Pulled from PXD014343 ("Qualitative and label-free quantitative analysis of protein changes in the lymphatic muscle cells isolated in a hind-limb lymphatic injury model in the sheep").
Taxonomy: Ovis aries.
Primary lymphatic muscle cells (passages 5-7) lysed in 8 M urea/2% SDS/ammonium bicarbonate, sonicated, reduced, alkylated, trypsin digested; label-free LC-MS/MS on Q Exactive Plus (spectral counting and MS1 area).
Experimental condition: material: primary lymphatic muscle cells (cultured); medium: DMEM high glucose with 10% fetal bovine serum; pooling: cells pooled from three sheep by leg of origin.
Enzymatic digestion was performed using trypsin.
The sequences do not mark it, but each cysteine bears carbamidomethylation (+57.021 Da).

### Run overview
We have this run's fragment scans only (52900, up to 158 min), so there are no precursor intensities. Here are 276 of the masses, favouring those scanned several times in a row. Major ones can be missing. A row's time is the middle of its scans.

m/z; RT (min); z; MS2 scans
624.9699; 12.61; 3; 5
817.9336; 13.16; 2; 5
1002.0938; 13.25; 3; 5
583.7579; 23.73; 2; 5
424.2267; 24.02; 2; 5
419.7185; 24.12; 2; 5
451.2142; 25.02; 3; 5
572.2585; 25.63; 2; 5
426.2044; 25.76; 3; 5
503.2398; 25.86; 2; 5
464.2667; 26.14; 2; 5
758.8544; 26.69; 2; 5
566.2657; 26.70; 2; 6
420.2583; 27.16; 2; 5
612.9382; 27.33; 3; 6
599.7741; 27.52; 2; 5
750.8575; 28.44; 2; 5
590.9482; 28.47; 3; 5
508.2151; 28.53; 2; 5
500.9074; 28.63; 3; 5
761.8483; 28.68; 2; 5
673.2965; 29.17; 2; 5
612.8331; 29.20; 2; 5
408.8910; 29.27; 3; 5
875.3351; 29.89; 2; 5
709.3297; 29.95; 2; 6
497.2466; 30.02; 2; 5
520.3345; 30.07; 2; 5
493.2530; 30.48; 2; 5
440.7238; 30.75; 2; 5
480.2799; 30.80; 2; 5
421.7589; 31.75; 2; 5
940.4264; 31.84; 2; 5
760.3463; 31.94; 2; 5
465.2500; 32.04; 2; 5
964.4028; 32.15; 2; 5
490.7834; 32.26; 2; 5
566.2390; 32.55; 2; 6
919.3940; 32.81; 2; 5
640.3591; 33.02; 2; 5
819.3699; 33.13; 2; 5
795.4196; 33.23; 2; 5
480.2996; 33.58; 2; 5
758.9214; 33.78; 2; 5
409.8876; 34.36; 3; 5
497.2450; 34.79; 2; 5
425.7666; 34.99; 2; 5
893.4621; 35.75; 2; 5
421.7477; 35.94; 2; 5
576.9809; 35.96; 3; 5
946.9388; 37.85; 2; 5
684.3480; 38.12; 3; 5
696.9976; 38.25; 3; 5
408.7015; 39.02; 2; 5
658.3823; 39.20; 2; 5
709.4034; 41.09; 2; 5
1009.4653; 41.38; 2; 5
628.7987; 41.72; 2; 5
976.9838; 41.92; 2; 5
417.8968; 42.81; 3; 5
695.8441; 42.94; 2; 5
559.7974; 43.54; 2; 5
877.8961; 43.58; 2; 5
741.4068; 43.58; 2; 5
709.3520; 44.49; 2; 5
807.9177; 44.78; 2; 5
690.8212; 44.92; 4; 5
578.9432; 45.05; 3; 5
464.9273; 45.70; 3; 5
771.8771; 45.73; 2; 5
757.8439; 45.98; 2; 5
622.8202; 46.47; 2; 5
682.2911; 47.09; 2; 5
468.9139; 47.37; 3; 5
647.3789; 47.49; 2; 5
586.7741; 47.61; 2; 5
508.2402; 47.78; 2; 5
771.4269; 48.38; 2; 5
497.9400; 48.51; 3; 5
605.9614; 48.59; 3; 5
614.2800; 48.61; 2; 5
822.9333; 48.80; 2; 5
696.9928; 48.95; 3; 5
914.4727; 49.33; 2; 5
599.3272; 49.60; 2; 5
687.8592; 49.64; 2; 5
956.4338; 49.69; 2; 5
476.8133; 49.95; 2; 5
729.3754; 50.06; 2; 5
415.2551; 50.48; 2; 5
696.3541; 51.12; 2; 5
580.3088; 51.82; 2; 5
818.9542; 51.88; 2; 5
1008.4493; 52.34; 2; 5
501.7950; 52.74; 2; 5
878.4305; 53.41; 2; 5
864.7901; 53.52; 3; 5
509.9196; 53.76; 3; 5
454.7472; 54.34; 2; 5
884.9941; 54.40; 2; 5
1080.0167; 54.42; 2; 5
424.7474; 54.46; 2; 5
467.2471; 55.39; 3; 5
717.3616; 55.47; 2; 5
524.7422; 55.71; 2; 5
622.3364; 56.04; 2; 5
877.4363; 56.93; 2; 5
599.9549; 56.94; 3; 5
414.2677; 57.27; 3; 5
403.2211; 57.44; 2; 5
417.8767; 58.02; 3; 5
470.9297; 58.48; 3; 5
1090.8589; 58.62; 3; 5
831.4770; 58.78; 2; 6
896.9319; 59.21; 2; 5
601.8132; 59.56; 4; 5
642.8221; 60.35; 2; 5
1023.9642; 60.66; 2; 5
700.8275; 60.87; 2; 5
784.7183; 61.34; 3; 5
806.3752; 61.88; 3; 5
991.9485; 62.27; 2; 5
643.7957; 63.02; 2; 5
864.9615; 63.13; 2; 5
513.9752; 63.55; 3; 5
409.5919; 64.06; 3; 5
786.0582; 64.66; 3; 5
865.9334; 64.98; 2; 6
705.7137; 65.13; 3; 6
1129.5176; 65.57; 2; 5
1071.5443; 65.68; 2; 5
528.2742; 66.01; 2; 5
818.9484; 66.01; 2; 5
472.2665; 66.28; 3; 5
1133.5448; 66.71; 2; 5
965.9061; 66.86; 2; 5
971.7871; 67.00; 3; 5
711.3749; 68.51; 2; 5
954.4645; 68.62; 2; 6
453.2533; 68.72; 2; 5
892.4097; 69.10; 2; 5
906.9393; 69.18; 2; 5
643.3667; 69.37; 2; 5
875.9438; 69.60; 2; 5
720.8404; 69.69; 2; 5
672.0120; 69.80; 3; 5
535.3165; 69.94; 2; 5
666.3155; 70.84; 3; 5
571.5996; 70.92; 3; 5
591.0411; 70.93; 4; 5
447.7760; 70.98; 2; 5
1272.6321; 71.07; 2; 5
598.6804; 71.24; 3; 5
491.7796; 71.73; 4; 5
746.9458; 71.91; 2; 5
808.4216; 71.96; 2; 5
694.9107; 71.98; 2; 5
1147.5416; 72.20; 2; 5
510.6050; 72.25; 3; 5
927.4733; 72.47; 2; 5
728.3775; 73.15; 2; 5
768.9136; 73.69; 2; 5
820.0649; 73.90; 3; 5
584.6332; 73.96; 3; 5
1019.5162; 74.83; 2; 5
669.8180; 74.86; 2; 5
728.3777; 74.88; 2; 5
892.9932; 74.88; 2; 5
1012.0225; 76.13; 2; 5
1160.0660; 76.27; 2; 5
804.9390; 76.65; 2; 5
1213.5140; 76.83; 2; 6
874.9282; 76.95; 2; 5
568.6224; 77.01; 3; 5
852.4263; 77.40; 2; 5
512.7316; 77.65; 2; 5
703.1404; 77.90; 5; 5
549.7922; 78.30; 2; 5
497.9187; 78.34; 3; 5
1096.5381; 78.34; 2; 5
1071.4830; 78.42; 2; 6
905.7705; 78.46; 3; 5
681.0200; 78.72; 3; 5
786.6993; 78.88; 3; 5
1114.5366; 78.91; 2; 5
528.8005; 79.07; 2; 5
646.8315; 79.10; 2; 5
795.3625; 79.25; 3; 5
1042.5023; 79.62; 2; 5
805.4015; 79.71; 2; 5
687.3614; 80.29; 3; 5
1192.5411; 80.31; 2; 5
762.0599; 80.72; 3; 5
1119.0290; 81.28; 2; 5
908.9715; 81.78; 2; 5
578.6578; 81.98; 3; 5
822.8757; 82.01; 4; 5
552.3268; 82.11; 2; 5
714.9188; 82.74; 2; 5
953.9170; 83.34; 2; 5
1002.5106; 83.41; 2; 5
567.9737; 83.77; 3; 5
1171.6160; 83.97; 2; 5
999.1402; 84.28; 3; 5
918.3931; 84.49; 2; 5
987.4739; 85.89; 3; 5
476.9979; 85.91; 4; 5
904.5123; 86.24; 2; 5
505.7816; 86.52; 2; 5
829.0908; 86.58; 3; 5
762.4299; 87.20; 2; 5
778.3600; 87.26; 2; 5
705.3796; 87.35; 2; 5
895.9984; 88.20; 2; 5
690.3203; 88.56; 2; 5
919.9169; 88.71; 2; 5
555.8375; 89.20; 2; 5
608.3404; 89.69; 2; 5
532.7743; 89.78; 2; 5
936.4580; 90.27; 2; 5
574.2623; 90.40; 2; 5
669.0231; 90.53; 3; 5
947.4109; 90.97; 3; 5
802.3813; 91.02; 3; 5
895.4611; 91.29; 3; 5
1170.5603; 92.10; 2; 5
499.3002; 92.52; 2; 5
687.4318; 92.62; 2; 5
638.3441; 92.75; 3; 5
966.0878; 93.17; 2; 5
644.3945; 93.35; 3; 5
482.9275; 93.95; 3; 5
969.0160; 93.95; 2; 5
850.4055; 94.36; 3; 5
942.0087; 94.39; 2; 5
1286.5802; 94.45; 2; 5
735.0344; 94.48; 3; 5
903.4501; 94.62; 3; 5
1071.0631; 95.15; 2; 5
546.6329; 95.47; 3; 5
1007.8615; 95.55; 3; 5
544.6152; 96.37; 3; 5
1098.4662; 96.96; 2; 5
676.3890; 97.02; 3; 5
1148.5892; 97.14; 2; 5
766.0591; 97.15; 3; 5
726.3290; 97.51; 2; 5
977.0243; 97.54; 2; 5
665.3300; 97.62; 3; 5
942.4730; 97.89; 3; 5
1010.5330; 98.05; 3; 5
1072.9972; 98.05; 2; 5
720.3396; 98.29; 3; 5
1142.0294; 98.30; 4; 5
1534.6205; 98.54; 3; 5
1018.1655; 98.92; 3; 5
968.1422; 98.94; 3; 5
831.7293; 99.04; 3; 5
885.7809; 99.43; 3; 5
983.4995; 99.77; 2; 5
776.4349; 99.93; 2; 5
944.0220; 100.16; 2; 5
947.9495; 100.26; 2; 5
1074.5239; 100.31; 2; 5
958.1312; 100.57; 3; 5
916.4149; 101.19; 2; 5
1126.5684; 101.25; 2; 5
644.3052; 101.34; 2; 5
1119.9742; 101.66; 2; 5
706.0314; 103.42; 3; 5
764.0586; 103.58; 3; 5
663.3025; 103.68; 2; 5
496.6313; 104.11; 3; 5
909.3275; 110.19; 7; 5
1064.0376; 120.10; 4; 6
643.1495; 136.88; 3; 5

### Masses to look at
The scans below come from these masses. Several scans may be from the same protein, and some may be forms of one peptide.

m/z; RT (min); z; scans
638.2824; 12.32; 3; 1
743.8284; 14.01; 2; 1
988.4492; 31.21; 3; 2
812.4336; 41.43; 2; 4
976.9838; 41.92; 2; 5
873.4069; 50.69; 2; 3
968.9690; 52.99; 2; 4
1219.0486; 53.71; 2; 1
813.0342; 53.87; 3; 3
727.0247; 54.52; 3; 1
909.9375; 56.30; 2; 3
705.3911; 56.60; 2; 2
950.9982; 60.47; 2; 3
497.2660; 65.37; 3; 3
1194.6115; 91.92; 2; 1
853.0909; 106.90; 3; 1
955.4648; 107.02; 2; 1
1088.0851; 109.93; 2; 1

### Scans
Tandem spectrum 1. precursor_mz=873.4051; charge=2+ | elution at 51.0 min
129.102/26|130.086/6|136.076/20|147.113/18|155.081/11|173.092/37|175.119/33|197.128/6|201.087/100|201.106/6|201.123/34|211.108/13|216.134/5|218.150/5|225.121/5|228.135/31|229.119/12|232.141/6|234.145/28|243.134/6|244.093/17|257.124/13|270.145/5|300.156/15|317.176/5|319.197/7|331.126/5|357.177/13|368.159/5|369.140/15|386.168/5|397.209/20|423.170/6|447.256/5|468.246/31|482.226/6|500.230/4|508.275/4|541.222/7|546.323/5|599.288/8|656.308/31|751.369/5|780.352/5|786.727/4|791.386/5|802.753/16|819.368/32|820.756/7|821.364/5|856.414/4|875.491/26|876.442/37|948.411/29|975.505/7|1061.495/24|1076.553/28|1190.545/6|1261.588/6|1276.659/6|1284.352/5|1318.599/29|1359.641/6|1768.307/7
Sequence: AEVQGAEIEYGMAYSK (99%)
Source protein: Myeloid derived growth factor (MYDGF, A0AC11EV17)
Identified fragments:
129.102/26 y1-H2O|130.086/6 y1-NH3|136.076/20 Y immonium|147.113/18 y1|155.081/11 ?|173.092/37 a2|175.119/33 ?|197.128/6 ?|201.087/100 b2|201.106/6 ?|201.123/34 EV-CO internal|211.108/13 EV-H2O internal|216.134/5 y2-H2O|218.150/5 ?|225.121/5 EI-H2O internal|228.135/31 VQ internal|229.119/12 EV internal|232.141/6 ?|234.145/28 y2|243.134/6 EI internal|244.093/17 ?|257.124/13 QGA internal|270.145/5 ?|300.156/15 b3|317.176/5 ?|319.197/7 ?|331.126/5 ?|357.177/13 EVQ internal|368.159/5 ?|369.140/15 ?|386.168/5 QGAE internal|397.209/20 y3|423.170/6 YGMA internal|447.256/5 ?|468.246/31 y4|482.226/6 ?|500.230/4 ?|508.275/4 ?|541.222/7 ?|546.323/5 ?|599.288/8 y5|656.308/31 y6|751.369/5 ?|780.352/5 ?|786.727/4 ?|791.386/5 ?|802.753/16 ?|819.368/32 y7|820.756/7 ?|821.364/5 ?|856.414/4 ?|875.491/26 ?|876.442/37 ?|948.411/29 y8|975.505/7 ?|1061.495/24 y9|1076.553/28 ?|1190.545/6 y10|1261.588/6 y11|1276.659/6 ?|1284.352/5 ?|1318.599/29 y12|1359.641/6 ?|1768.307/7 ?

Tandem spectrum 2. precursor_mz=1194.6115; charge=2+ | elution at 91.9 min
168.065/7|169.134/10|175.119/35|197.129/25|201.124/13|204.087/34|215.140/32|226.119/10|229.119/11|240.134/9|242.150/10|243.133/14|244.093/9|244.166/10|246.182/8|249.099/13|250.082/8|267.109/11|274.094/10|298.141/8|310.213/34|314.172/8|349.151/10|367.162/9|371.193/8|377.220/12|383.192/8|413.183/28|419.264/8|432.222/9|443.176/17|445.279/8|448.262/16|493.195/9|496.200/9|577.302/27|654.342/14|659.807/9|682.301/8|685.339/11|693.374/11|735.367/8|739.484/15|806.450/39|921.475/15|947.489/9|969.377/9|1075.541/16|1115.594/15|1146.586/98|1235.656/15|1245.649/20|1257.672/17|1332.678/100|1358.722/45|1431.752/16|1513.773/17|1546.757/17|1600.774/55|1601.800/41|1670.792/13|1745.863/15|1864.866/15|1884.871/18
Sequence: ITLEGPTEDVSVAQEQIEAMVK isolated at M+1 (99%)
Source protein: Vigilin (JEQ12_000023, A0A836D9G8)
Identified fragments:
168.065/7 ?|169.134/10 ?|175.119/35 ?|197.129/25 b2-H2O|201.124/13 ?|204.087/34 ?|215.140/32 b2|226.119/10 ?|229.119/11 ?|240.134/9 ?|242.150/10 ?|243.133/14 ?|244.093/9 ?|244.166/10 ?|246.182/8 y2|249.099/13 ?|250.082/8 ?|267.109/11 ?|274.094/10 ?|298.141/8 ?|310.213/34 b3-H2O|314.172/8 IEA internal|349.151/10 ?|367.162/9 ?|371.193/8 EQI internal|377.220/12 y3|383.192/8 ?|413.183/28 ?|419.264/8 ?|432.222/9 ?|443.176/17 PTED internal|445.279/8 ?|448.262/16 y4|493.195/9 ?|496.200/9 ?|577.302/27 y5|654.342/14 ?|659.807/9 ?|682.301/8 ?|685.339/11 ?|693.374/11 ?|735.367/8 ?|739.484/15 ?|806.450/39 ?|921.475/15 ?|947.489/9 y8|969.377/9 ?|1075.541/16 y9|1115.594/15 ?|1146.586/98 y10|1235.656/15 ?|1245.649/20 y11|1257.672/17 ?|1332.678/100 y12|1358.722/45 ?|1431.752/16 y13|1513.773/17 ?|1546.757/17 y14|1600.774/55 ?|1601.800/41 ?|1670.792/13 ?|1745.863/15 ?|1864.866/15 ?|1884.871/18 ?

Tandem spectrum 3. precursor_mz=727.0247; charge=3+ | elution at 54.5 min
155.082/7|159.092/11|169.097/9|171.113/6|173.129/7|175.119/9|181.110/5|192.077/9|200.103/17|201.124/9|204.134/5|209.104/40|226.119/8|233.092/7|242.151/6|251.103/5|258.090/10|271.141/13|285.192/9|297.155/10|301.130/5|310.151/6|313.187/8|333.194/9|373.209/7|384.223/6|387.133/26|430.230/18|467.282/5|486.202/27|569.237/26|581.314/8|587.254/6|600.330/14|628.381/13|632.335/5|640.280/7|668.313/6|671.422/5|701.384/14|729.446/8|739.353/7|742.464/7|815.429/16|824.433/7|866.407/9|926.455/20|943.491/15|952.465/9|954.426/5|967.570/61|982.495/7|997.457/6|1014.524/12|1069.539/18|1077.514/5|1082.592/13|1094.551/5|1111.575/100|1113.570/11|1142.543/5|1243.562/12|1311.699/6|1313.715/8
Sequence: KSDIYVCMISSAHNVAAQGK (90%)
Source protein: Rab GDP dissociation inhibitor (JEQ12_004295, A0A6P9FQJ0)
Identified fragments:
155.082/7 ?|159.092/11 ?|169.097/9 ?|171.113/6 ?|173.129/7 ?|175.119/9 ?|181.110/5 ?|192.077/9 ?|200.103/17 ?|201.124/9 ?|204.134/5 y2|209.104/40 ?|226.119/8 ?|233.092/7 ?|242.151/6 ?|251.103/5 ?|258.090/10 ?|271.141/13 ?|285.192/9 ?|297.155/10 ?|301.130/5 ?|310.151/6 ?|313.187/8 ?|333.194/9 ?|373.209/7 ?|384.223/6 ?|387.133/26 ?|430.230/18 ?|467.282/5 ?|486.202/27 ?|569.237/26 ?|581.314/8 ?|587.254/6 ?|600.330/14 ?|628.381/13 ?|632.335/5 ?|640.280/7 ?|668.313/6 ?|671.422/5 ?|701.384/14 ?|729.446/8 ?|739.353/7 ?|742.464/7 ?|815.429/16 ?|824.433/7 y8|866.407/9 b7|926.455/20 ?|943.491/15 ?|952.465/9 ?|954.426/5 ?|967.570/61 ?|982.495/7 y10|997.457/6 b8|1014.524/12 ?|1069.539/18 y11|1077.514/5 ?|1082.592/13 ?|1094.551/5 ?|1111.575/100 ?|1113.570/11 ?|1142.543/5 ?|1243.562/12 ?|1311.699/6 ?|1313.715/8 ?

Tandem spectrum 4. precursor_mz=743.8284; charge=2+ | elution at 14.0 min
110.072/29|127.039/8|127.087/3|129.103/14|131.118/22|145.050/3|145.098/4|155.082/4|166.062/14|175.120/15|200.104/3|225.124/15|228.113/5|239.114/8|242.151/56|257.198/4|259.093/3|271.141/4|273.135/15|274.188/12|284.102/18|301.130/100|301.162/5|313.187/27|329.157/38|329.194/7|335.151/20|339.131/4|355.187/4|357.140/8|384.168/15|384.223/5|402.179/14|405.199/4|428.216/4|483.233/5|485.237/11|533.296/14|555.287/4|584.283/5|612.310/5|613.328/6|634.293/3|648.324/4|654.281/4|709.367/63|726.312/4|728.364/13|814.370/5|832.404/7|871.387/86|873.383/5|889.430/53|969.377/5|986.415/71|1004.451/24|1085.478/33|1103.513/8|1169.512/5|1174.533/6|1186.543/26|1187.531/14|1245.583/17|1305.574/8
Sequence: unidentified
A peptide near this m/z would explain some peaks: LQAAVDGPSDKKEE/2 at m/z 743.87, with b2 242.151, b3 313.187, b4 384.223, y3 405.199, y4 533.296, y5 648.324, y7 832.404, y8 889.430, y9 1004.451

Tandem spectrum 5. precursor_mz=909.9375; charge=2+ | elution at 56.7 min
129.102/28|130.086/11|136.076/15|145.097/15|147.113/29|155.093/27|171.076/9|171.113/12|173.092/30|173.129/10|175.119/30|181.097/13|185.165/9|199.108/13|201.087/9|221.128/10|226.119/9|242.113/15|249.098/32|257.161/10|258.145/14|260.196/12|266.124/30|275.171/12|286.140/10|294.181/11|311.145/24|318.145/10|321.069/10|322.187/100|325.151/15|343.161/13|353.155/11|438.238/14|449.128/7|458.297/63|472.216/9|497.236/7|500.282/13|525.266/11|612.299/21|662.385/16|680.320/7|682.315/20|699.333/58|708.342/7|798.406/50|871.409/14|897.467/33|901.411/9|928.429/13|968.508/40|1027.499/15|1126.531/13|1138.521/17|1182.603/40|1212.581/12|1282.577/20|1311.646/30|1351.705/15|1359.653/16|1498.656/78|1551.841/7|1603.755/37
Sequence: TASTFEDVAVVSSSYQK (99%)
Source protein: Cortactin (CTTN, A0AC11C727)
Identified fragments:
129.102/28 y1-H2O|130.086/11 y1-NH3|136.076/15 Y immonium|145.097/15 a2|147.113/29 y1|155.093/27 ?|171.076/9 ?|171.113/12 ?|173.092/30 b2|173.129/10 ?|175.119/30 ?|181.097/13 ?|185.165/9 ?|199.108/13 ?|201.087/9 ?|221.128/10 ?|226.119/9 ?|242.113/15 b3-H2O|249.098/32 ?|257.161/10 y2-H2O|258.145/14 y2-NH3|260.196/12 ?|266.124/30 ?|275.171/12 y2|286.140/10 DVA internal|294.181/11 ?|311.145/24 ?|318.145/10 ?|321.069/10 ?|322.187/100 ?|325.151/15 ?|343.161/13 b4-H2O|353.155/11 ?|438.238/14 y3|449.128/7 ?|458.297/63 ?|472.216/9 ?|497.236/7 ?|500.282/13 ?|525.266/11 y4|612.299/21 y5|662.385/16 ?|680.320/7 ?|682.315/20 y6-NH3|699.333/58 y6|708.342/7 ?|798.406/50 y7|871.409/14 ?|897.467/33 y8|901.411/9 ?|928.429/13 ?|968.508/40 y9|1027.499/15 ?|1126.531/13 ?|1138.521/17 ?|1182.603/40 y11|1212.581/12 ?|1282.577/20 ?|1311.646/30 y12|1351.705/15 ?|1359.653/16 ?|1498.656/78 ?|1551.841/7 ?|1603.755/37 ?
Likely interfering peptide: HQSLGGQYGVQGFPTIK/2 at m/z 908.97, with y2 260.196, b2 266.124, b3 353.155, y4 458.297, y6 662.385, b7 708.342, b8 871.409, b9 928.429, b10 1027.499, b12 1212.581, y13 1351.705, b13 1359.653

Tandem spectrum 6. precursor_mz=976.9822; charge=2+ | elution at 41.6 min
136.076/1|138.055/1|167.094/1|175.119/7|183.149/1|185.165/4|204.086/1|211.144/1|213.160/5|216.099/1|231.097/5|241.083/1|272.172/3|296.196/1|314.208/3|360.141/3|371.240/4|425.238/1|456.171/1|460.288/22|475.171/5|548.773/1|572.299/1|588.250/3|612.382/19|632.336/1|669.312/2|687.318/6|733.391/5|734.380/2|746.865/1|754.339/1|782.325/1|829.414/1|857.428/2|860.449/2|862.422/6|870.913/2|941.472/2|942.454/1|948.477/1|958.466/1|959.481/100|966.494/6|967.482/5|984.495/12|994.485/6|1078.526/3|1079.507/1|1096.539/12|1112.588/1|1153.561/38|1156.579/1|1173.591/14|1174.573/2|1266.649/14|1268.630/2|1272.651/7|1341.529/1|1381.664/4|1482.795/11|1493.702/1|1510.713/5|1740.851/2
Sequence: VLTEEDIGHPETGDAITR (99%)
Source protein: Farnesyl diphosphate synthase (FDPS, A0AC11BIE0)
Identified fragments:
136.076/1 ?|138.055/1 ?|167.094/1 ?|175.119/7 y1|183.149/1 ?|185.165/4 a2|204.086/1 ?|211.144/1 ?|213.160/5 b2|216.099/1 ?|231.097/5 TE internal|241.083/1 ?|272.172/3 ?|296.196/1 b3-H2O|314.208/3 b3|360.141/3 TEE internal|371.240/4 y3-H2O|425.238/1 b4-H2O|456.171/1 ?|460.288/22 y4|475.171/5 TEED internal|548.773/1 y10(2+)|572.299/1 b5|588.250/3 ?|612.382/19 ?|632.336/1 y6|669.312/2 b6-H2O|687.318/6 b6|733.391/5 y7|734.380/2 ?|746.865/1 y14-H2O(2+)|754.339/1 ?|782.325/1 ?|829.414/1 ?|857.428/2 b8|860.449/2 ?|862.422/6 y8|870.913/2 y16(2+)|941.472/2 y9-H2O|942.454/1 y9-NH3|948.477/1 ?|958.466/1 ?|959.481/100 y9|966.494/6 a9|967.482/5 ?|984.495/12 ?|994.485/6 b9|1078.526/3 y10-H2O|1079.507/1 y10-NH3|1096.539/12 y10|1112.588/1 ?|1153.561/38 y11|1156.579/1 ?|1173.591/14 ?|1174.573/2 ?|1266.649/14 y12|1268.630/2 ?|1272.651/7 ?|1341.529/1 ?|1381.664/4 y13|1482.795/11 ?|1493.702/1 ?|1510.713/5 y14|1740.851/2 ?

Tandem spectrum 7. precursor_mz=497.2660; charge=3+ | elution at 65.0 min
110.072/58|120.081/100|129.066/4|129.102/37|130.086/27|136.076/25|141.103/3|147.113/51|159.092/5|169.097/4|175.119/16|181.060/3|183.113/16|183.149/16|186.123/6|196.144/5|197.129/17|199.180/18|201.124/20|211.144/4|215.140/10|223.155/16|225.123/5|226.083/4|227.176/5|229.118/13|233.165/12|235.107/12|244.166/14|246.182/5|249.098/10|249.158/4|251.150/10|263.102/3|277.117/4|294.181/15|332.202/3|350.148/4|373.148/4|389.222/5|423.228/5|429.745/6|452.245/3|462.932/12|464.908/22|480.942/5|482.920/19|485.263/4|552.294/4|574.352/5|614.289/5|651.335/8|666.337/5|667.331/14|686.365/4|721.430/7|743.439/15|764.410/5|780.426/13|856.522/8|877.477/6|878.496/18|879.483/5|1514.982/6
Sequence: QDFIQHFSQIVK (99%)
Source protein: Farnesyl diphosphate synthase (FDPS, A0AC11BIE0)
Identified fragments:
110.072/58 H immonium|120.081/100 F immonium|129.066/4 ?|129.102/37 y1-H2O|130.086/27 y1-NH3|136.076/25 ?|141.103/3 ?|147.113/51 y1|159.092/5 ?|169.097/4 ?|175.119/16 ?|181.060/3 ?|183.113/16 ?|183.149/16 ?|186.123/6 ?|196.144/5 ?|197.129/17 ?|199.180/18 ?|201.124/20 ?|211.144/4 ?|215.140/10 ?|223.155/16 ?|225.123/5 ?|226.083/4 b2-H2O|227.176/5 ?|229.118/13 ?|233.165/12 ?|235.107/12 ?|244.166/14 y4(2+)|246.182/5 y2|249.098/10 ?|249.158/4 ?|251.150/10 ?|263.102/3 ?|277.117/4 ?|294.181/15 ?|332.202/3 ?|350.148/4 ?|373.148/4 b3-H2O|389.222/5 FIQ internal|423.228/5 ?|429.745/6 y7(2+)|452.245/3 ?|462.932/12 ?|464.908/22 ?|480.942/5 ?|482.920/19 ?|485.263/4 y8-NH3(2+)|552.294/4 ?|574.352/5 y5|614.289/5 b5-H2O|651.335/8 ?|666.337/5 ?|667.331/14 ?|686.365/4 ?|721.430/7 y6|743.439/15 ?|764.410/5 ?|780.426/13 ?|856.522/8 ?|877.477/6 ?|878.496/18 ?|879.483/5 ?|1514.982/6 ?

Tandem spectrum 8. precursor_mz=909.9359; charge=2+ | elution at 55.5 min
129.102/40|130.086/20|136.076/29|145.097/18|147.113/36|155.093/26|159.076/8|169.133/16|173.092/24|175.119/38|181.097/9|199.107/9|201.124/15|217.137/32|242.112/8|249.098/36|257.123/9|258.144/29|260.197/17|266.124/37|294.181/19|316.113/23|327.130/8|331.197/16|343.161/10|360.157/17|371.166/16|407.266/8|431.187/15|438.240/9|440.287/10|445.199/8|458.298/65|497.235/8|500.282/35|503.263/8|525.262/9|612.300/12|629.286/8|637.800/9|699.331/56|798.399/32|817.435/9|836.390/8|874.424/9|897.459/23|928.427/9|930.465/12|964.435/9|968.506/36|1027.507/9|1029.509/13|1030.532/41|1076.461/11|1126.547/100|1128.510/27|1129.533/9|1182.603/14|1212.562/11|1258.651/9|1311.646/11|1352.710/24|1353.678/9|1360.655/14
Same precursor as scan 5. Shared peaks include scan 5's y3, y4, y5, y6, y7, y9, y11 and y12.
Sequence: TASTFEDVAVVSSSYQK (90%)
Source protein: Cortactin (CTTN, A0AC11C727)
Identified fragments:
129.102/40 y1-H2O|130.086/20 y1-NH3|136.076/29 Y immonium|145.097/18 a2|147.113/36 y1|155.093/26 ?|159.076/8 ?|169.133/16 ?|173.092/24 b2|175.119/38 ?|181.097/9 ?|199.107/9 ?|201.124/15 ?|217.137/32 ?|242.112/8 b3-H2O|249.098/36 ?|257.123/9 ?|258.144/29 y2-NH3|260.197/17 ?|266.124/37 ?|294.181/19 ?|316.113/23 ?|327.130/8 ?|331.197/16 ?|343.161/10 b4-H2O|360.157/17 ?|371.166/16 ?|407.266/8 ?|431.187/15 ?|438.240/9 y3|440.287/10 ?|445.199/8 ?|458.298/65 ?|497.235/8 ?|500.282/35 ?|503.263/8 ?|525.262/9 y4|612.300/12 y5|629.286/8 ?|637.800/9 ?|699.331/56 y6|798.399/32 y7|817.435/9 ?|836.390/8 ?|874.424/9 ?|897.459/23 ?|928.427/9 ?|930.465/12 ?|964.435/9 ?|968.506/36 y9|1027.507/9 ?|1029.509/13 ?|1030.532/41 ?|1076.461/11 ?|1126.547/100 ?|1128.510/27 ?|1129.533/9 ?|1182.603/14 y11|1212.562/11 ?|1258.651/9 ?|1311.646/11 y12|1352.710/24 ?|1353.678/9 ?|1360.655/14 ?

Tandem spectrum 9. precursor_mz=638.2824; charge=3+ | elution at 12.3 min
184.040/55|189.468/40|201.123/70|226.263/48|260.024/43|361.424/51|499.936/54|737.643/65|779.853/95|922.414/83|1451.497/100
Sequence: GEAPWDPDPWETEDLR (60%)
Source protein: Uncharacterized protein (LOC105603383, A0AC11E2X9), if the peptide is right
Identified fragments:
184.040/55 ?|189.468/40 ?|201.123/70 ?|226.263/48 ?|260.024/43 ?|361.424/51 ?|499.936/54 ?|737.643/65 ?|779.853/95 y12(2+)|922.414/83 ?|1451.497/100 ?

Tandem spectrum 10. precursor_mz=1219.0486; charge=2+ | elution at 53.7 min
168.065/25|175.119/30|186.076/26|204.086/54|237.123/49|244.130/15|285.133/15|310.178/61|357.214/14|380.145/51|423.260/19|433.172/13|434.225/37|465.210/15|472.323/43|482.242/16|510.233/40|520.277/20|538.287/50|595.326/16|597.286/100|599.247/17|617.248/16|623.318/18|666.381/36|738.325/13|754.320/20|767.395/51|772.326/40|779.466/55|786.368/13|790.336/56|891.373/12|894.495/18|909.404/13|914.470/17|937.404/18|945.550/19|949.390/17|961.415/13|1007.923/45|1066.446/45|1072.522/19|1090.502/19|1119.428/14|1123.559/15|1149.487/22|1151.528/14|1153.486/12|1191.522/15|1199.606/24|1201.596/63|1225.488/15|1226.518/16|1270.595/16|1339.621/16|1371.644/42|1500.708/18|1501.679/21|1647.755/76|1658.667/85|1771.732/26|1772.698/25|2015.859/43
Sequence: TYDATTHFETTCDDIKDIYK (99%)
Source protein: Rab GDP dissociation inhibitor (JEQ12_004295, A0A6P9FQJ0)
Identified fragments:
168.065/25 ?|175.119/30 ?|186.076/26 ?|204.086/54 ?|237.123/49 a2|244.130/15 KD internal|285.133/15 HF internal|310.178/61 y2|357.214/14 DIK internal|380.145/51 b3|423.260/19 y3|433.172/13 b4-H2O|434.225/37 ?|465.210/15 ?|472.323/43 ?|482.242/16 ?|510.233/40 ?|520.277/20 y4-H2O|538.287/50 y4|595.326/16 ?|597.286/100 ?|599.247/17 ?|617.248/16 ?|623.318/18 ?|666.381/36 y5|738.325/13 ?|754.320/20 ?|767.395/51 ?|772.326/40 b7-H2O|779.466/55 y6|786.368/13 ?|790.336/56 b7|891.373/12 ?|894.495/18 y7|909.404/13 a8|914.470/17 ?|937.404/18 b8|945.550/19 ?|949.390/17 ?|961.415/13 ?|1007.923/45 b17(2+)|1066.446/45 b9|1072.522/19 ?|1090.502/19 ?|1119.428/14 ?|1123.559/15 ?|1149.487/22 b10-H2O|1151.528/14 ?|1153.486/12 ?|1191.522/15 ?|1199.606/24 ?|1201.596/63 ?|1225.488/15 ?|1226.518/16 ?|1270.595/16 y10|1339.621/16 ?|1371.644/42 y11|1500.708/18 ?|1501.679/21 ?|1647.755/76 y13|1658.667/85 ?|1771.732/26 ?|1772.698/25 ?|2015.859/43 ?

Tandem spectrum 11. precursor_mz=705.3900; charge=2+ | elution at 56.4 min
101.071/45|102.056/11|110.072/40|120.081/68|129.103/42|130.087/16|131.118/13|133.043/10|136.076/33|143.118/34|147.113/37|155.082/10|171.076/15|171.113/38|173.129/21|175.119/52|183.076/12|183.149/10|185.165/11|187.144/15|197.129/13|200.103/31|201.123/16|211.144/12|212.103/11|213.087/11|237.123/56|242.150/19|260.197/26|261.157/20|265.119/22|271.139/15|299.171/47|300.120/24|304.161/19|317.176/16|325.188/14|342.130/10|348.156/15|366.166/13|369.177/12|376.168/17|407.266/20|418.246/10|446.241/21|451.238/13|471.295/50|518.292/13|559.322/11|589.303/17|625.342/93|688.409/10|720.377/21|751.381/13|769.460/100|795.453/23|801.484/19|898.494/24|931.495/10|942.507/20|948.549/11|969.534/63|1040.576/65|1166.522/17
Sequence: AVAQAAEPLEAALR (99%)
Source protein: Cysteine--tRNA ligase, cytoplasmic (JEQ12_011363, A0A836CRU8)
Identified fragments:
101.071/45 Q immonium|102.056/11 E immonium|110.072/40 ?|120.081/68 ?|129.103/42 ?|130.087/16 ?|131.118/13 ?|133.043/10 ?|136.076/33 ?|143.118/34 a2|147.113/37 ?|155.082/10 ?|171.076/15 ?|171.113/38 b2|173.129/21 ?|175.119/52 y1|183.076/12 ?|183.149/10 ?|185.165/11 ?|187.144/15 ?|197.129/13 ?|200.103/31 ?|201.123/16 ?|211.144/12 ?|212.103/11 ?|213.087/11 ?|237.123/56 ?|242.150/19 b3|260.197/26 ?|261.157/20 ?|265.119/22 ?|271.139/15 AQA internal|299.171/47 VAQ internal|300.120/24 ?|304.161/19 ?|317.176/16 ?|325.188/14 ?|342.130/10 ?|348.156/15 ?|366.166/13 ?|369.177/12 AAEP internal|376.168/17 ?|407.266/20 ?|418.246/10 ?|446.241/21 ?|451.238/13 ?|471.295/50 ?|518.292/13 ?|559.322/11 y5|589.303/17 ?|625.342/93 ?|688.409/10 ?|720.377/21 b8-H2O|751.381/13 ?|769.460/100 y7|795.453/23 ?|801.484/19 ?|898.494/24 y8|931.495/10 ?|942.507/20 ?|948.549/11 ?|969.534/63 y9|1040.576/65 y10|1166.522/17 ?

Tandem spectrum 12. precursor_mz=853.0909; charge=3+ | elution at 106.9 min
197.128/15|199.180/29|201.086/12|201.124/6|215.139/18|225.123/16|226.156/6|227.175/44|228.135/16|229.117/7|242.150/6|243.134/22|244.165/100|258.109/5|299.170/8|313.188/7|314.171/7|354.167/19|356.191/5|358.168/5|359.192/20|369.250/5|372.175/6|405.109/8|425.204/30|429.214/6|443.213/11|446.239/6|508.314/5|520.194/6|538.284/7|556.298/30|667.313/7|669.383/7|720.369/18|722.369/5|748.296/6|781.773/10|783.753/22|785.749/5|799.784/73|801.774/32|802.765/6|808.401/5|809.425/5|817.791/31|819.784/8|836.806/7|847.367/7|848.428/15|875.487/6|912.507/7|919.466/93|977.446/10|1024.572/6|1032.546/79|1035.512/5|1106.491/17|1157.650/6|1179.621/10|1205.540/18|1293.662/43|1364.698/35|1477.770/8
Sequence: ELEALIQNLDNVVEDCMLVDPK (99%)
Source protein: Vigilin (JEQ12_000023, A0A836D9G8)
Identified fragments:
197.128/15 ?|199.180/29 ?|201.086/12 ?|201.124/6 ?|215.139/18 a2|225.123/16 b2-H2O|226.156/6 y2-H2O|227.175/44 ?|228.135/16 ?|229.117/7 ?|242.150/6 ?|243.134/22 b2|244.165/100 y2|258.109/5 ?|299.170/8 ?|313.188/7 NVV internal|314.171/7 LEA internal|354.167/19 b3-H2O|356.191/5 IQN internal|358.168/5 ?|359.192/20 y3|369.250/5 ?|372.175/6 b3|405.109/8 EDC internal|425.204/30 b4-H2O|429.214/6 ?|443.213/11 b4|446.239/6 ?|508.314/5 ?|520.194/6 ?|538.284/7 b5-H2O|556.298/30 b5|667.313/7 ?|669.383/7 b6|720.369/18 ?|722.369/5 ?|748.296/6 ?|781.773/10 ?|783.753/22 ?|785.749/5 ?|799.784/73 ?|801.774/32 ?|802.765/6 ?|808.401/5 ?|809.425/5 ?|817.791/31 ?|819.784/8 ?|836.806/7 ?|847.367/7 ?|848.428/15 ?|875.487/6 ?|912.507/7 ?|919.466/93 ?|977.446/10 y8|1024.572/6 b9|1032.546/79 ?|1035.512/5 ?|1106.491/17 y9|1157.650/6 ?|1179.621/10 ?|1205.540/18 y10|1293.662/43 ?|1364.698/35 ?|1477.770/8 ?
Likely interfering peptide: ILLANFLAQTEALMR/2 at m/z 852.48, with b2 227.175, y6 720.369, y7 848.428, y8 919.466, y9 1032.546, y10 1179.621, y11 1293.662, y12 1364.698

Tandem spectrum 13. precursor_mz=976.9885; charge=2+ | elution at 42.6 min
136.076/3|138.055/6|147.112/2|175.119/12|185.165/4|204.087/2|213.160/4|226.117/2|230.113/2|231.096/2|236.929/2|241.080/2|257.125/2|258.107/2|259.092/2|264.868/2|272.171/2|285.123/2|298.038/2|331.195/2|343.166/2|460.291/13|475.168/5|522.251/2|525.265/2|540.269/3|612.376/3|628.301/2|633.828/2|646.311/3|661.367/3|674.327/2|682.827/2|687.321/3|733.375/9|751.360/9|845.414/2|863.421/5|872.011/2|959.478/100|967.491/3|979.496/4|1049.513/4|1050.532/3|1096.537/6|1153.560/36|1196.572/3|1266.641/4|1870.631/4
Same precursor as scan 6. The peaks in common include that scan's b6, y1, y4, y7, y9, y10, y11 and y12.
Sequence: VLTEEDIGHPETGDAITR (90%)
Source protein: Farnesyl diphosphate synthase (FDPS, A0AC11BIE0)
Identified fragments:
136.076/3 ?|138.055/6 ?|147.112/2 ?|175.119/12 y1|185.165/4 a2|204.087/2 ?|213.160/4 b2|226.117/2 ?|230.113/2 ?|231.096/2 TE internal|236.929/2 ?|241.080/2 EE-H2O internal|257.125/2 ?|258.107/2 ?|259.092/2 EE internal|264.868/2 ?|272.171/2 ?|285.123/2 ?|298.038/2 ?|331.195/2 ?|343.166/2 ?|460.291/13 y4|475.168/5 TEED internal|522.251/2 ?|525.265/2 ?|540.269/3 ?|612.376/3 ?|628.301/2 ?|633.828/2 y12(2+)|646.311/3 ?|661.367/3 ?|674.327/2 ?|682.827/2 y13-NH3(2+)|687.321/3 b6|733.375/9 y7|751.360/9 ?|845.414/2 ?|863.421/5 ?|872.011/2 ?|959.478/100 y9|967.491/3 ?|979.496/4 ?|1049.513/4 ?|1050.532/3 ?|1096.537/6 y10|1153.560/36 y11|1196.572/3 ?|1266.641/4 y12|1870.631/4 ?

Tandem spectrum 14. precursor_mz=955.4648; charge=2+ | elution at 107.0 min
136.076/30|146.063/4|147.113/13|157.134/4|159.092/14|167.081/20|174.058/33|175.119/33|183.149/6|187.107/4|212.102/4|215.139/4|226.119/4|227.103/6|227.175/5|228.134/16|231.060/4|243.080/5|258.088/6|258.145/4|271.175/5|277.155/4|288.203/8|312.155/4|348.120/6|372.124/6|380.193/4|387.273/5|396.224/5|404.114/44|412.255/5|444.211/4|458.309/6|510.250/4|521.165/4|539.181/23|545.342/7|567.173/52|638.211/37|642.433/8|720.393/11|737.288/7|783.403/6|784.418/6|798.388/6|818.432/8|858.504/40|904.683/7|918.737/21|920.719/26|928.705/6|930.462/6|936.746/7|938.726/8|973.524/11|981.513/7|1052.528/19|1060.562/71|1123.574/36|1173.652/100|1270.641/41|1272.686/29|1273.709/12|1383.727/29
Sequence: [+42.0106]-MDDYAVLSDSELAAVLR (99%)
Source protein: LEM domain-containing protein (JEQ12_020189, A0A835ZIP8)
Identified fragments:
136.076/30 Y immonium|146.063/4 a1|147.113/13 ?|157.134/4 ?|159.092/14 ?|167.081/20 ?|174.058/33 b1|175.119/33 y1|183.149/6 ?|187.107/4 ?|212.102/4 ?|215.139/4 ?|226.119/4 ?|227.103/6 ?|227.175/5 ?|228.134/16 ?|231.060/4 DD internal|243.080/5 ?|258.088/6 ?|258.145/4 ?|271.175/5 y2-NH3|277.155/4 ?|288.203/8 y2|312.155/4 ?|348.120/6 ?|372.124/6 ?|380.193/4 ?|387.273/5 y3|396.224/5 ?|404.114/44 b3|412.255/5 ?|444.211/4 ?|458.309/6 y4|510.250/4 ?|521.165/4 ?|539.181/23 a4|545.342/7 ?|567.173/52 b4|638.211/37 b5|642.433/8 y6|720.393/11 ?|737.288/7 b6|783.403/6 ?|784.418/6 ?|798.388/6 ?|818.432/8 ?|858.504/40 y8|904.683/7 ?|918.737/21 ?|920.719/26 ?|928.705/6 ?|930.462/6 ?|936.746/7 ?|938.726/8 ?|973.524/11 y9|981.513/7 ?|1052.528/19 ?|1060.562/71 y10|1123.574/36 ?|1173.652/100 y11|1270.641/41 ?|1272.686/29 ?|1273.709/12 ?|1383.727/29 ?

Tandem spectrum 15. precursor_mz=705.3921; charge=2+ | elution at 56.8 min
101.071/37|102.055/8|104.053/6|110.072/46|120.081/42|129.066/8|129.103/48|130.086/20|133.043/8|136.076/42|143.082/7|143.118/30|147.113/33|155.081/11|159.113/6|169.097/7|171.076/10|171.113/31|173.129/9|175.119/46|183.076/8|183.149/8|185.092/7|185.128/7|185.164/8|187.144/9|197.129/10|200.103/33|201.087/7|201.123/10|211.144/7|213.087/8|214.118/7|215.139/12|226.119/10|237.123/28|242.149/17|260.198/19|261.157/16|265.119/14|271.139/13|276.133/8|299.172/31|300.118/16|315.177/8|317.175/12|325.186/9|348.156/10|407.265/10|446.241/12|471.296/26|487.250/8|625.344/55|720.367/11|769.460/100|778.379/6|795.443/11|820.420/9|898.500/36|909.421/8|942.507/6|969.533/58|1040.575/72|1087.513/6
The same precursor as scan 11 and at about the same time. Shared peaks include that scan's b2, b3, y1, y7, y8, y9 and y10.
Sequence: AVAQAAEPLEAALR (99%)
Source protein: Cysteine--tRNA ligase, cytoplasmic (JEQ12_011363, A0A836CRU8)
Identified fragments:
101.071/37 Q immonium|102.055/8 E immonium|104.053/6 ?|110.072/46 ?|120.081/42 ?|129.066/8 ?|129.103/48 ?|130.086/20 ?|133.043/8 ?|136.076/42 ?|143.082/7 ?|143.118/30 a2|147.113/33 ?|155.081/11 ?|159.113/6 ?|169.097/7 ?|171.076/10 ?|171.113/31 b2|173.129/9 ?|175.119/46 y1|183.076/8 ?|183.149/8 ?|185.092/7 ?|185.128/7 ?|185.164/8 ?|187.144/9 ?|197.129/10 ?|200.103/33 ?|201.087/7 ?|201.123/10 ?|211.144/7 ?|213.087/8 ?|214.118/7 ?|215.139/12 ?|226.119/10 ?|237.123/28 ?|242.149/17 b3|260.198/19 ?|261.157/16 ?|265.119/14 ?|271.139/13 AQA internal|276.133/8 ?|299.172/31 VAQ internal|300.118/16 ?|315.177/8 ?|317.175/12 ?|325.186/9 ?|348.156/10 ?|407.265/10 ?|446.241/12 ?|471.296/26 ?|487.250/8 ?|625.344/55 ?|720.367/11 b8-H2O|769.460/100 y7|778.379/6 ?|795.443/11 ?|820.420/9 ?|898.500/36 y8|909.421/8 ?|942.507/6 ?|969.533/58 y9|1040.575/72 y10|1087.513/6 ?

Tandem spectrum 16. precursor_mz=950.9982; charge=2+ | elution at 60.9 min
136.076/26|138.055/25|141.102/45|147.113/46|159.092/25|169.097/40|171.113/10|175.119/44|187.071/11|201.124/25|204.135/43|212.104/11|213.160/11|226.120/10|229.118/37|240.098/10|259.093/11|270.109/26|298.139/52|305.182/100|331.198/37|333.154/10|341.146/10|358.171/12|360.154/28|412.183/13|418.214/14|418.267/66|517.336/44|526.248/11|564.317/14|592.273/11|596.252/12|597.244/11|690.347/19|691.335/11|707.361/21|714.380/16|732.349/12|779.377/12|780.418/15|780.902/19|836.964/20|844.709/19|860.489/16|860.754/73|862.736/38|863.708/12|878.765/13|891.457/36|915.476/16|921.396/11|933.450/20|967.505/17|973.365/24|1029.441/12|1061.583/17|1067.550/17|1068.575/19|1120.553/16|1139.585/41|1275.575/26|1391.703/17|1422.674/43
Sequence: IDLPAENSNSETIVITGK (90%)
Source protein: Vigilin (JEQ12_000023, A0A836D9G8)
Identified fragments:
136.076/26 ?|138.055/25 ?|141.102/45 ?|147.113/46 y1|159.092/25 ?|169.097/40 ?|171.113/10 ?|175.119/44 ?|187.071/11 ?|201.124/25 a2|204.135/43 y2|212.104/11 ?|213.160/11 ?|226.120/10 ?|229.118/37 b2|240.098/10 ?|259.093/11 ?|270.109/26 ?|298.139/52 PAE internal|305.182/100 y3|331.198/37 ?|333.154/10 ?|341.146/10 ?|358.171/12 ?|360.154/28 ?|412.183/13 PAEN internal|418.214/14 ?|418.267/66 y4|517.336/44 y5|526.248/11 ?|564.317/14 ?|592.273/11 ?|596.252/12 ?|597.244/11 ?|690.347/19 ?|691.335/11 ?|707.361/21 ?|714.380/16 ?|732.349/12 ?|779.377/12 ?|780.418/15 ?|780.902/19 ?|836.964/20 ?|844.709/19 ?|860.489/16 ?|860.754/73 ?|862.736/38 ?|863.708/12 ?|878.765/13 ?|891.457/36 ?|915.476/16 ?|921.396/11 ?|933.450/20 ?|967.505/17 ?|973.365/24 ?|1029.441/12 ?|1061.583/17 y10|1067.550/17 ?|1068.575/19 ?|1120.553/16 ?|1139.585/41 ?|1275.575/26 ?|1391.703/17 y13|1422.674/43 ?

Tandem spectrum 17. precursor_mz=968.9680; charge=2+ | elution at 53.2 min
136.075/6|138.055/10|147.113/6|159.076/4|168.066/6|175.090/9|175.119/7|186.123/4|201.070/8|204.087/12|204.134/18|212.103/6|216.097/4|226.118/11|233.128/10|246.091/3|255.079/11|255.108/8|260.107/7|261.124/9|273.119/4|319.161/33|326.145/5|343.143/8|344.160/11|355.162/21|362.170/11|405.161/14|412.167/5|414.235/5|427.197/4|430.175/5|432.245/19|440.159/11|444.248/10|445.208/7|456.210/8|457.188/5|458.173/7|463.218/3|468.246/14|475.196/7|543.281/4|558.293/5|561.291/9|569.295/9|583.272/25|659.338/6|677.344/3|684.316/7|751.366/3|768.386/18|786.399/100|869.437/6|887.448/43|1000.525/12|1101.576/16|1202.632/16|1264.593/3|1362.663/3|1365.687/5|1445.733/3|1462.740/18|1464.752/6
Sequence: not identified

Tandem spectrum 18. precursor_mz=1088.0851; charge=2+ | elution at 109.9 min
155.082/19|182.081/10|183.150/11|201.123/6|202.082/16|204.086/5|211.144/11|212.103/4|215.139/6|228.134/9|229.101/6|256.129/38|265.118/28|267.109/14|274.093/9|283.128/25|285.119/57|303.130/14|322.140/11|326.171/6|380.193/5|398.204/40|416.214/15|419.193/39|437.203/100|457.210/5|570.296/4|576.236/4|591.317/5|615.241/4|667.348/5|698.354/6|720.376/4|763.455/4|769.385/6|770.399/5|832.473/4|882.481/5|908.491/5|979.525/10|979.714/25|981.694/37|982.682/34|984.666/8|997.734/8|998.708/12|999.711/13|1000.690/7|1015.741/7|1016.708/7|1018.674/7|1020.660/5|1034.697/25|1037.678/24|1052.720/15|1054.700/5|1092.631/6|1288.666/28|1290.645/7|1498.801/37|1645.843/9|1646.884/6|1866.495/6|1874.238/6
Sequence: NSTIIFPLPIDMLQAIMEK isolated at M+1 (90%)
Source protein: Doublecortin domain-containing protein 2C (JEQ12_008669, A0A836ALN5)
Identified fragments:
155.082/19 ?|182.081/10 ?|183.150/11 ?|201.123/6 ?|202.082/16 b2|204.086/5 ?|211.144/11 ?|212.103/4 ?|215.139/6 ?|228.134/9 ?|229.101/6 ?|256.129/38 ?|265.118/28 ?|267.109/14 ?|274.093/9 ?|283.128/25 ?|285.119/57 b3-H2O|303.130/14 b3|322.140/11 ?|326.171/6 PID internal|380.193/5 ?|398.204/40 b4-H2O|416.214/15 b4|419.193/39 ?|437.203/100 ?|457.210/5 PIDM internal|570.296/4 PIDML internal|576.236/4 ?|591.317/5 y5|615.241/4 ?|667.348/5 PLPIDM internal|698.354/6 PIDMLQ internal|720.376/4 ?|763.455/4 ?|769.385/6 ?|770.399/5 ?|832.473/4 ?|882.481/5 ?|908.491/5 ?|979.525/10 ?|979.714/25 ?|981.694/37 ?|982.682/34 ?|984.666/8 ?|997.734/8 ?|998.708/12 ?|999.711/13 ?|1000.690/7 ?|1015.741/7 ?|1016.708/7 ?|1018.674/7 ?|1020.660/5 ?|1034.697/25 ?|1037.678/24 ?|1052.720/15 ?|1054.700/5 ?|1092.631/6 ?|1288.666/28 y11|1290.645/7 ?|1498.801/37 y13|1645.843/9 ?|1646.884/6 ?|1866.495/6 ?|1874.238/6 ?

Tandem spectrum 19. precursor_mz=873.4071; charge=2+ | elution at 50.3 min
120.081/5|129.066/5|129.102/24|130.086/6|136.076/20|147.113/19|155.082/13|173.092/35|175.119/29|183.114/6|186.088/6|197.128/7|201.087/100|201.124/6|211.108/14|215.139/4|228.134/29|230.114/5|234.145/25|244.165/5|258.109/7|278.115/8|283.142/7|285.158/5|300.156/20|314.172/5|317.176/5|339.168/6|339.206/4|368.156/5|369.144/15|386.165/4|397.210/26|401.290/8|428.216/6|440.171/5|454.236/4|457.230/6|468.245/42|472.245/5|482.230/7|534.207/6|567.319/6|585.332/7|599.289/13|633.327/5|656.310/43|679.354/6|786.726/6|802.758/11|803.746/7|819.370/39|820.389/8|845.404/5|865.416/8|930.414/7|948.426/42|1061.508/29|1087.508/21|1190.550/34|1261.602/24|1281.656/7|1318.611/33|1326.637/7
The same precursor as scan 1. The peaks in common include scan 1's y5, y6, y7, y8, y9, y10, y11 and y12.
Sequence: AEVQGAEIEYGMAYSK (99%)
Source protein: Myeloid derived growth factor (MYDGF, A0AC11EV17)
Identified fragments:
120.081/5 ?|129.066/5 GA internal|129.102/24 y1-H2O|130.086/6 y1-NH3|136.076/20 Y immonium|147.113/19 y1|155.082/13 ?|173.092/35 a2|175.119/29 ?|183.114/6 ?|186.088/6 QG internal|197.128/7 ?|201.087/100 b2|201.124/6 ?|211.108/14 ?|215.139/4 ?|228.134/29 VQ internal|230.114/5 ?|234.145/25 y2|244.165/5 ?|258.109/7 GAE internal|278.115/8 ?|283.142/7 ?|285.158/5 VQG internal|300.156/20 b3|314.172/5 AEI internal|317.176/5 ?|339.168/6 ?|339.206/4 ?|368.156/5 ?|369.144/15 ?|386.165/4 QGAE internal|397.210/26 y3|401.290/8 ?|428.216/6 b4|440.171/5 ?|454.236/4 ?|457.230/6 ?|468.245/42 y4|472.245/5 ?|482.230/7 ?|534.207/6 ?|567.319/6 ?|585.332/7 ?|599.289/13 y5|633.327/5 ?|656.310/43 y6|679.354/6 ?|786.726/6 ?|802.758/11 ?|803.746/7 ?|819.370/39 y7|820.389/8 ?|845.404/5 ?|865.416/8 ?|930.414/7 y8-H2O|948.426/42 y8|1061.508/29 y9|1087.508/21 ?|1190.550/34 y10|1261.602/24 y11|1281.656/7 ?|1318.611/33 y12|1326.637/7 ?

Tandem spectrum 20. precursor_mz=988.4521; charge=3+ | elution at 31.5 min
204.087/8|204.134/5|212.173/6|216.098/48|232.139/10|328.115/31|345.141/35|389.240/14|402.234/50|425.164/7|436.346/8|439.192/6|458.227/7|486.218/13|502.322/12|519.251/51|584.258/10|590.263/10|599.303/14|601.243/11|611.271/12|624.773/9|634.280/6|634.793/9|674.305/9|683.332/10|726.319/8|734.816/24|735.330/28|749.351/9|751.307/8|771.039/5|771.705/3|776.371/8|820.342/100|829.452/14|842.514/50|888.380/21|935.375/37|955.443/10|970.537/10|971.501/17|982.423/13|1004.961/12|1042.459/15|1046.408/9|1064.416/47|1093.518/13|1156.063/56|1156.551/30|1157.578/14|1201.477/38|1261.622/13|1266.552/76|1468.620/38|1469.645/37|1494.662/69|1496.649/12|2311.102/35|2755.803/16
Sequence: FPDREENPGHSVEPAVHEN[+0.9840]GEDASEGR isolated at M+1 (90%)
Source protein: Vigilin (JEQ12_000023, A0A836D9G8)
Identified fragments:
204.087/8 ?|204.134/5 ?|212.173/6 ?|216.098/48 y4-NH3(2+)|232.139/10 y2|328.115/31 ?|345.141/35 ASEG internal|389.240/14 ?|402.234/50 ?|425.164/7 ?|436.346/8 ?|439.192/6 ?|458.227/7 ?|486.218/13 ?|502.322/12 ?|519.251/51 y5|584.258/10 ?|590.263/10 b10(2+)|599.303/14 ?|601.243/11 y11(2+)|611.271/12 ?|624.773/9 b11-H2O(2+)|634.280/6 y6|634.793/9 ?|674.305/9 b12-H2O(2+)|683.332/10 ?|726.319/8 y14-NH3(2+)|734.816/24 y14(2+)|735.330/28 ?|749.351/9 ?|751.307/8 ?|771.039/5 ?|771.705/3 ?|776.371/8 ?|820.342/100 y8|829.452/14 ?|842.514/50 ?|888.380/21 b7|935.375/37 y9|955.443/10 ?|970.537/10 ?|971.501/17 ?|982.423/13 precursor-NH3(3+)|1004.961/12 ?|1042.459/15 b9|1046.408/9 y10-H2O|1064.416/47 y10|1093.518/13 ?|1156.063/56 ?|1156.551/30 ?|1157.578/14 ?|1201.477/38 y11|1261.622/13 ?|1266.552/76 b11|1468.620/38 y14|1469.645/37 ?|1494.662/69 b13|1496.649/12 ?|2311.102/35 ?|2755.803/16 ?

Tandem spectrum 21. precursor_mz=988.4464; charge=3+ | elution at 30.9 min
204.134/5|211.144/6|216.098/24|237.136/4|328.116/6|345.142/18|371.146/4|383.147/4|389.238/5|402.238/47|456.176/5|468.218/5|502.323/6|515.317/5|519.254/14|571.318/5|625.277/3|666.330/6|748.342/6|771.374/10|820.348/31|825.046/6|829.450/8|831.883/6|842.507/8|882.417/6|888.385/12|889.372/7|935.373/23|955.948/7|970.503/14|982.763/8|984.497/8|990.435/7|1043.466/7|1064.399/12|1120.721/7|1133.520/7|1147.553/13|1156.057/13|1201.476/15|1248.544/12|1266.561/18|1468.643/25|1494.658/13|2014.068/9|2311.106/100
Sequence: FPDREENPGHSVEPAVHEN[+0.9840]GEDASEGR isolated at M+1 (90%)
Source protein: Vigilin (JEQ12_000023, A0A836D9G8)
Identified fragments:
204.134/5 ?|211.144/6 ?|216.098/24 y4-NH3(2+)|237.136/4 ?|328.116/6 ?|345.142/18 ASEG internal|371.146/4 ?|383.147/4 ?|389.238/5 ?|402.238/47 ?|456.176/5 ?|468.218/5 ?|502.323/6 ?|515.317/5 ?|519.254/14 y5|571.318/5 ?|625.277/3 b11-NH3(2+)|666.330/6 ?|748.342/6 ?|771.374/10 ?|820.348/31 y8|825.046/6 ?|829.450/8 ?|831.883/6 b15(2+)|842.507/8 ?|882.417/6 ?|888.385/12 b7|889.372/7 ?|935.373/23 y9|955.948/7 ?|970.503/14 ?|982.763/8 ?|984.497/8 ?|990.435/7 ?|1043.466/7 ?|1064.399/12 y10|1120.721/7 ?|1133.520/7 ?|1147.553/13 ?|1156.057/13 ?|1201.476/15 y11|1248.544/12 b11-H2O|1266.561/18 b11|1468.643/25 y14|1494.658/13 b13|2014.068/9 ?|2311.106/100 ?

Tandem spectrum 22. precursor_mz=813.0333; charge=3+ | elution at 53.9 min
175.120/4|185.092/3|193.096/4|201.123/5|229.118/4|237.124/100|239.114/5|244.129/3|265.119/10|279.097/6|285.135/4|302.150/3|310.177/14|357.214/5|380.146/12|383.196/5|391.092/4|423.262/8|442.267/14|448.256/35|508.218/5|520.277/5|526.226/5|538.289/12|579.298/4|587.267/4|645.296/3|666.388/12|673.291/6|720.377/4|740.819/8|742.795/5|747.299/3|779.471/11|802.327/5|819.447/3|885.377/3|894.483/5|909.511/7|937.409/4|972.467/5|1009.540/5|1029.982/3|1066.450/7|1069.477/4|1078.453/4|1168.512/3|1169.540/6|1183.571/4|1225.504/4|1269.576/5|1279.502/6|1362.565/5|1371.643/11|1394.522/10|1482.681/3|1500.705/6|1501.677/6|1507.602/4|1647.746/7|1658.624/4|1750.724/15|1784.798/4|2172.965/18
The same neutral mass as scan 10, at another charge and at about the same time. Shared peaks include scan 10's y2, y3, y4, y5, y6, y7, y11 and y13.
Sequence: TYDATTHFETTCDDIKDIYK (99%)
Source protein: Rab GDP dissociation inhibitor (JEQ12_004295, A0A6P9FQJ0)
Identified fragments:
175.120/4 ?|185.092/3 ?|193.096/4 ?|201.123/5 DI-CO internal|229.118/4 DI internal|237.124/100 a2|239.114/5 TH internal|244.129/3 KD internal|265.119/10 b2|279.097/6 YD internal|285.135/4 HF internal|302.150/3 ?|310.177/14 y2|357.214/5 DIK internal|380.146/12 b3|383.196/5 ?|391.092/4 CDD internal|423.262/8 y3|442.267/14 ?|448.256/35 ?|508.218/5 ?|520.277/5 y4-H2O|526.226/5 ?|538.289/12 y4|579.298/4 ?|587.267/4 ?|645.296/3 ?|666.388/12 y5|673.291/6 ?|720.377/4 ?|740.819/8 ?|742.795/5 ?|747.299/3 ?|779.471/11 y6|802.327/5 ?|819.447/3 ?|885.377/3 ?|894.483/5 y7|909.511/7 ?|937.409/4 b8|972.467/5 ?|1009.540/5 y8|1029.982/3 ?|1066.450/7 b9|1069.477/4 ?|1078.453/4 ?|1168.512/3 y19(2+)|1169.540/6 y9|1183.571/4 ?|1225.504/4 ?|1269.576/5 ?|1279.502/6 ?|1362.565/5 ?|1371.643/11 y11|1394.522/10 ?|1482.681/3 y12-H2O|1500.705/6 y12|1501.677/6 ?|1507.602/4 ?|1647.746/7 y13|1658.624/4 b14|1750.724/15 ?|1784.798/4 y14|2172.965/18 y18

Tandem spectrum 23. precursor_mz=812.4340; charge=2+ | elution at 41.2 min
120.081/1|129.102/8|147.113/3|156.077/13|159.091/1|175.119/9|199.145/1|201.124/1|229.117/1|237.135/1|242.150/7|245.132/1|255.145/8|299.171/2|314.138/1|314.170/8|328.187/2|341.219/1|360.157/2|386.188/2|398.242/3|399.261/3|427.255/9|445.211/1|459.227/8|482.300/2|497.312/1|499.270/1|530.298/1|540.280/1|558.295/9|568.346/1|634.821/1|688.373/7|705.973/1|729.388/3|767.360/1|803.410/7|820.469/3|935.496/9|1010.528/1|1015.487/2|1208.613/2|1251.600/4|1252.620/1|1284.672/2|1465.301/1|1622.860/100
Sequence: IQIPRPDDASNQIR isolated at M+1 (99%)
Source protein: Vigilin (JEQ12_000023, A0A836D9G8)
Identified fragments:
120.081/1 ?|129.102/8 ?|147.113/3 ?|156.077/13 ?|159.091/1 ?|175.119/9 y1|199.145/1 ?|201.124/1 ?|229.117/1 ?|237.135/1 ?|242.150/7 b2|245.132/1 ?|255.145/8 ?|299.171/2 ?|314.138/1 ?|314.170/8 ?|328.187/2 ?|341.219/1 ?|360.157/2 ?|386.188/2 ?|398.242/3 ?|399.261/3 ?|427.255/9 ?|445.211/1 ?|459.227/8 ?|482.300/2 ?|497.312/1 ?|499.270/1 ?|530.298/1 y4|540.280/1 ?|558.295/9 ?|568.346/1 ?|634.821/1 y11(2+)|688.373/7 y6|705.973/1 ?|729.388/3 ?|767.360/1 ?|803.410/7 y7|820.469/3 b7|935.496/9 b8|1010.528/1 ?|1015.487/2 y9|1208.613/2 ?|1251.600/4 y11-NH3|1252.620/1 ?|1284.672/2 ?|1465.301/1 ?|1622.860/100 precursor

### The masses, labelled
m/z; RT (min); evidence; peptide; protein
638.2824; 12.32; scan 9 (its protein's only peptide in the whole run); GEAPWDPDPWETEDLR (uncertain); Uncharacterized protein (A0AC11E2X9), if the peptide is right (rests on one peptide)
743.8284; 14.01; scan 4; no label; -
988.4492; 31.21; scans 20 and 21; FPDREENPGHSVEPAVHEN[+0.9840]GEDASEGR isolated at M+1; Vigilin (A0A836D9G8)
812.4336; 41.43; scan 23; IQIPRPDDASNQIR isolated at M+1; Vigilin (A0A836D9G8)
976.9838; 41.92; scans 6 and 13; VLTEEDIGHPETGDAITR; FDPS
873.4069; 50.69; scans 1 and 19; AEVQGAEIEYGMAYSK; MYDGF
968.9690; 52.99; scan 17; no label; -
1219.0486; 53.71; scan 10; TYDATTHFETTCDDIKDIYK; Rab GDP dissociation inhibitor (A0A6P9FQJ0)
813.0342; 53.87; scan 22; TYDATTHFETTCDDIKDIYK; Rab GDP dissociation inhibitor (A0A6P9FQJ0)
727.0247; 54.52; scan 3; KSDIYVCMISSAHNVAAQGK; Rab GDP dissociation inhibitor (A0A6P9FQJ0)
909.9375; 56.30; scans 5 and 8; TASTFEDVAVVSSSYQK; CTTN
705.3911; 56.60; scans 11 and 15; AVAQAAEPLEAALR; Cysteine--tRNA ligase, cytoplasmic (A0A836CRU8)
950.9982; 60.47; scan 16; IDLPAENSNSETIVITGK; Vigilin (A0A836D9G8)
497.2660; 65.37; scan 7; QDFIQHFSQIVK; FDPS
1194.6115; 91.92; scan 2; ITLEGPTEDVSVAQEQIEAMVK isolated at M+1; Vigilin (A0A836D9G8)
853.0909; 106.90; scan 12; ELEALIQNLDNVVEDCMLVDPK; Vigilin (A0A836D9G8)
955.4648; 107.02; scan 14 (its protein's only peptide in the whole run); [+42.0106]-MDDYAVLSDSELAAVLR; LEM domain-containing protein (A0A835ZIP8) (rests on one peptide)
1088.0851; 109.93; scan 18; NSTIIFPLPIDMLQAIMEK isolated at M+1; Doublecortin domain-containing protein 2C (A0A836ALN5)

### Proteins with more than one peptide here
- Scans 2, 12, 16, 20, 21 and 23: 5 peptides of Vigilin (JEQ12_000023, A0A836D9G8). These scans cover residues 222-235, 446-467, 653-670, 827-848 and 947-973 of its 1306 residues.
- Scans 3, 10 and 22: 2 peptides of Rab GDP dissociation inhibitor (JEQ12_004295, A0A6P9FQJ0). These scans cover residues 329-348 and 403-422 of its 445 residues.
- Scans 6, 7 and 13: 2 peptides of Farnesyl diphosphate synthase (FDPS, A0AC11BIE0). These scans cover residues 76-105 of its 414 residues.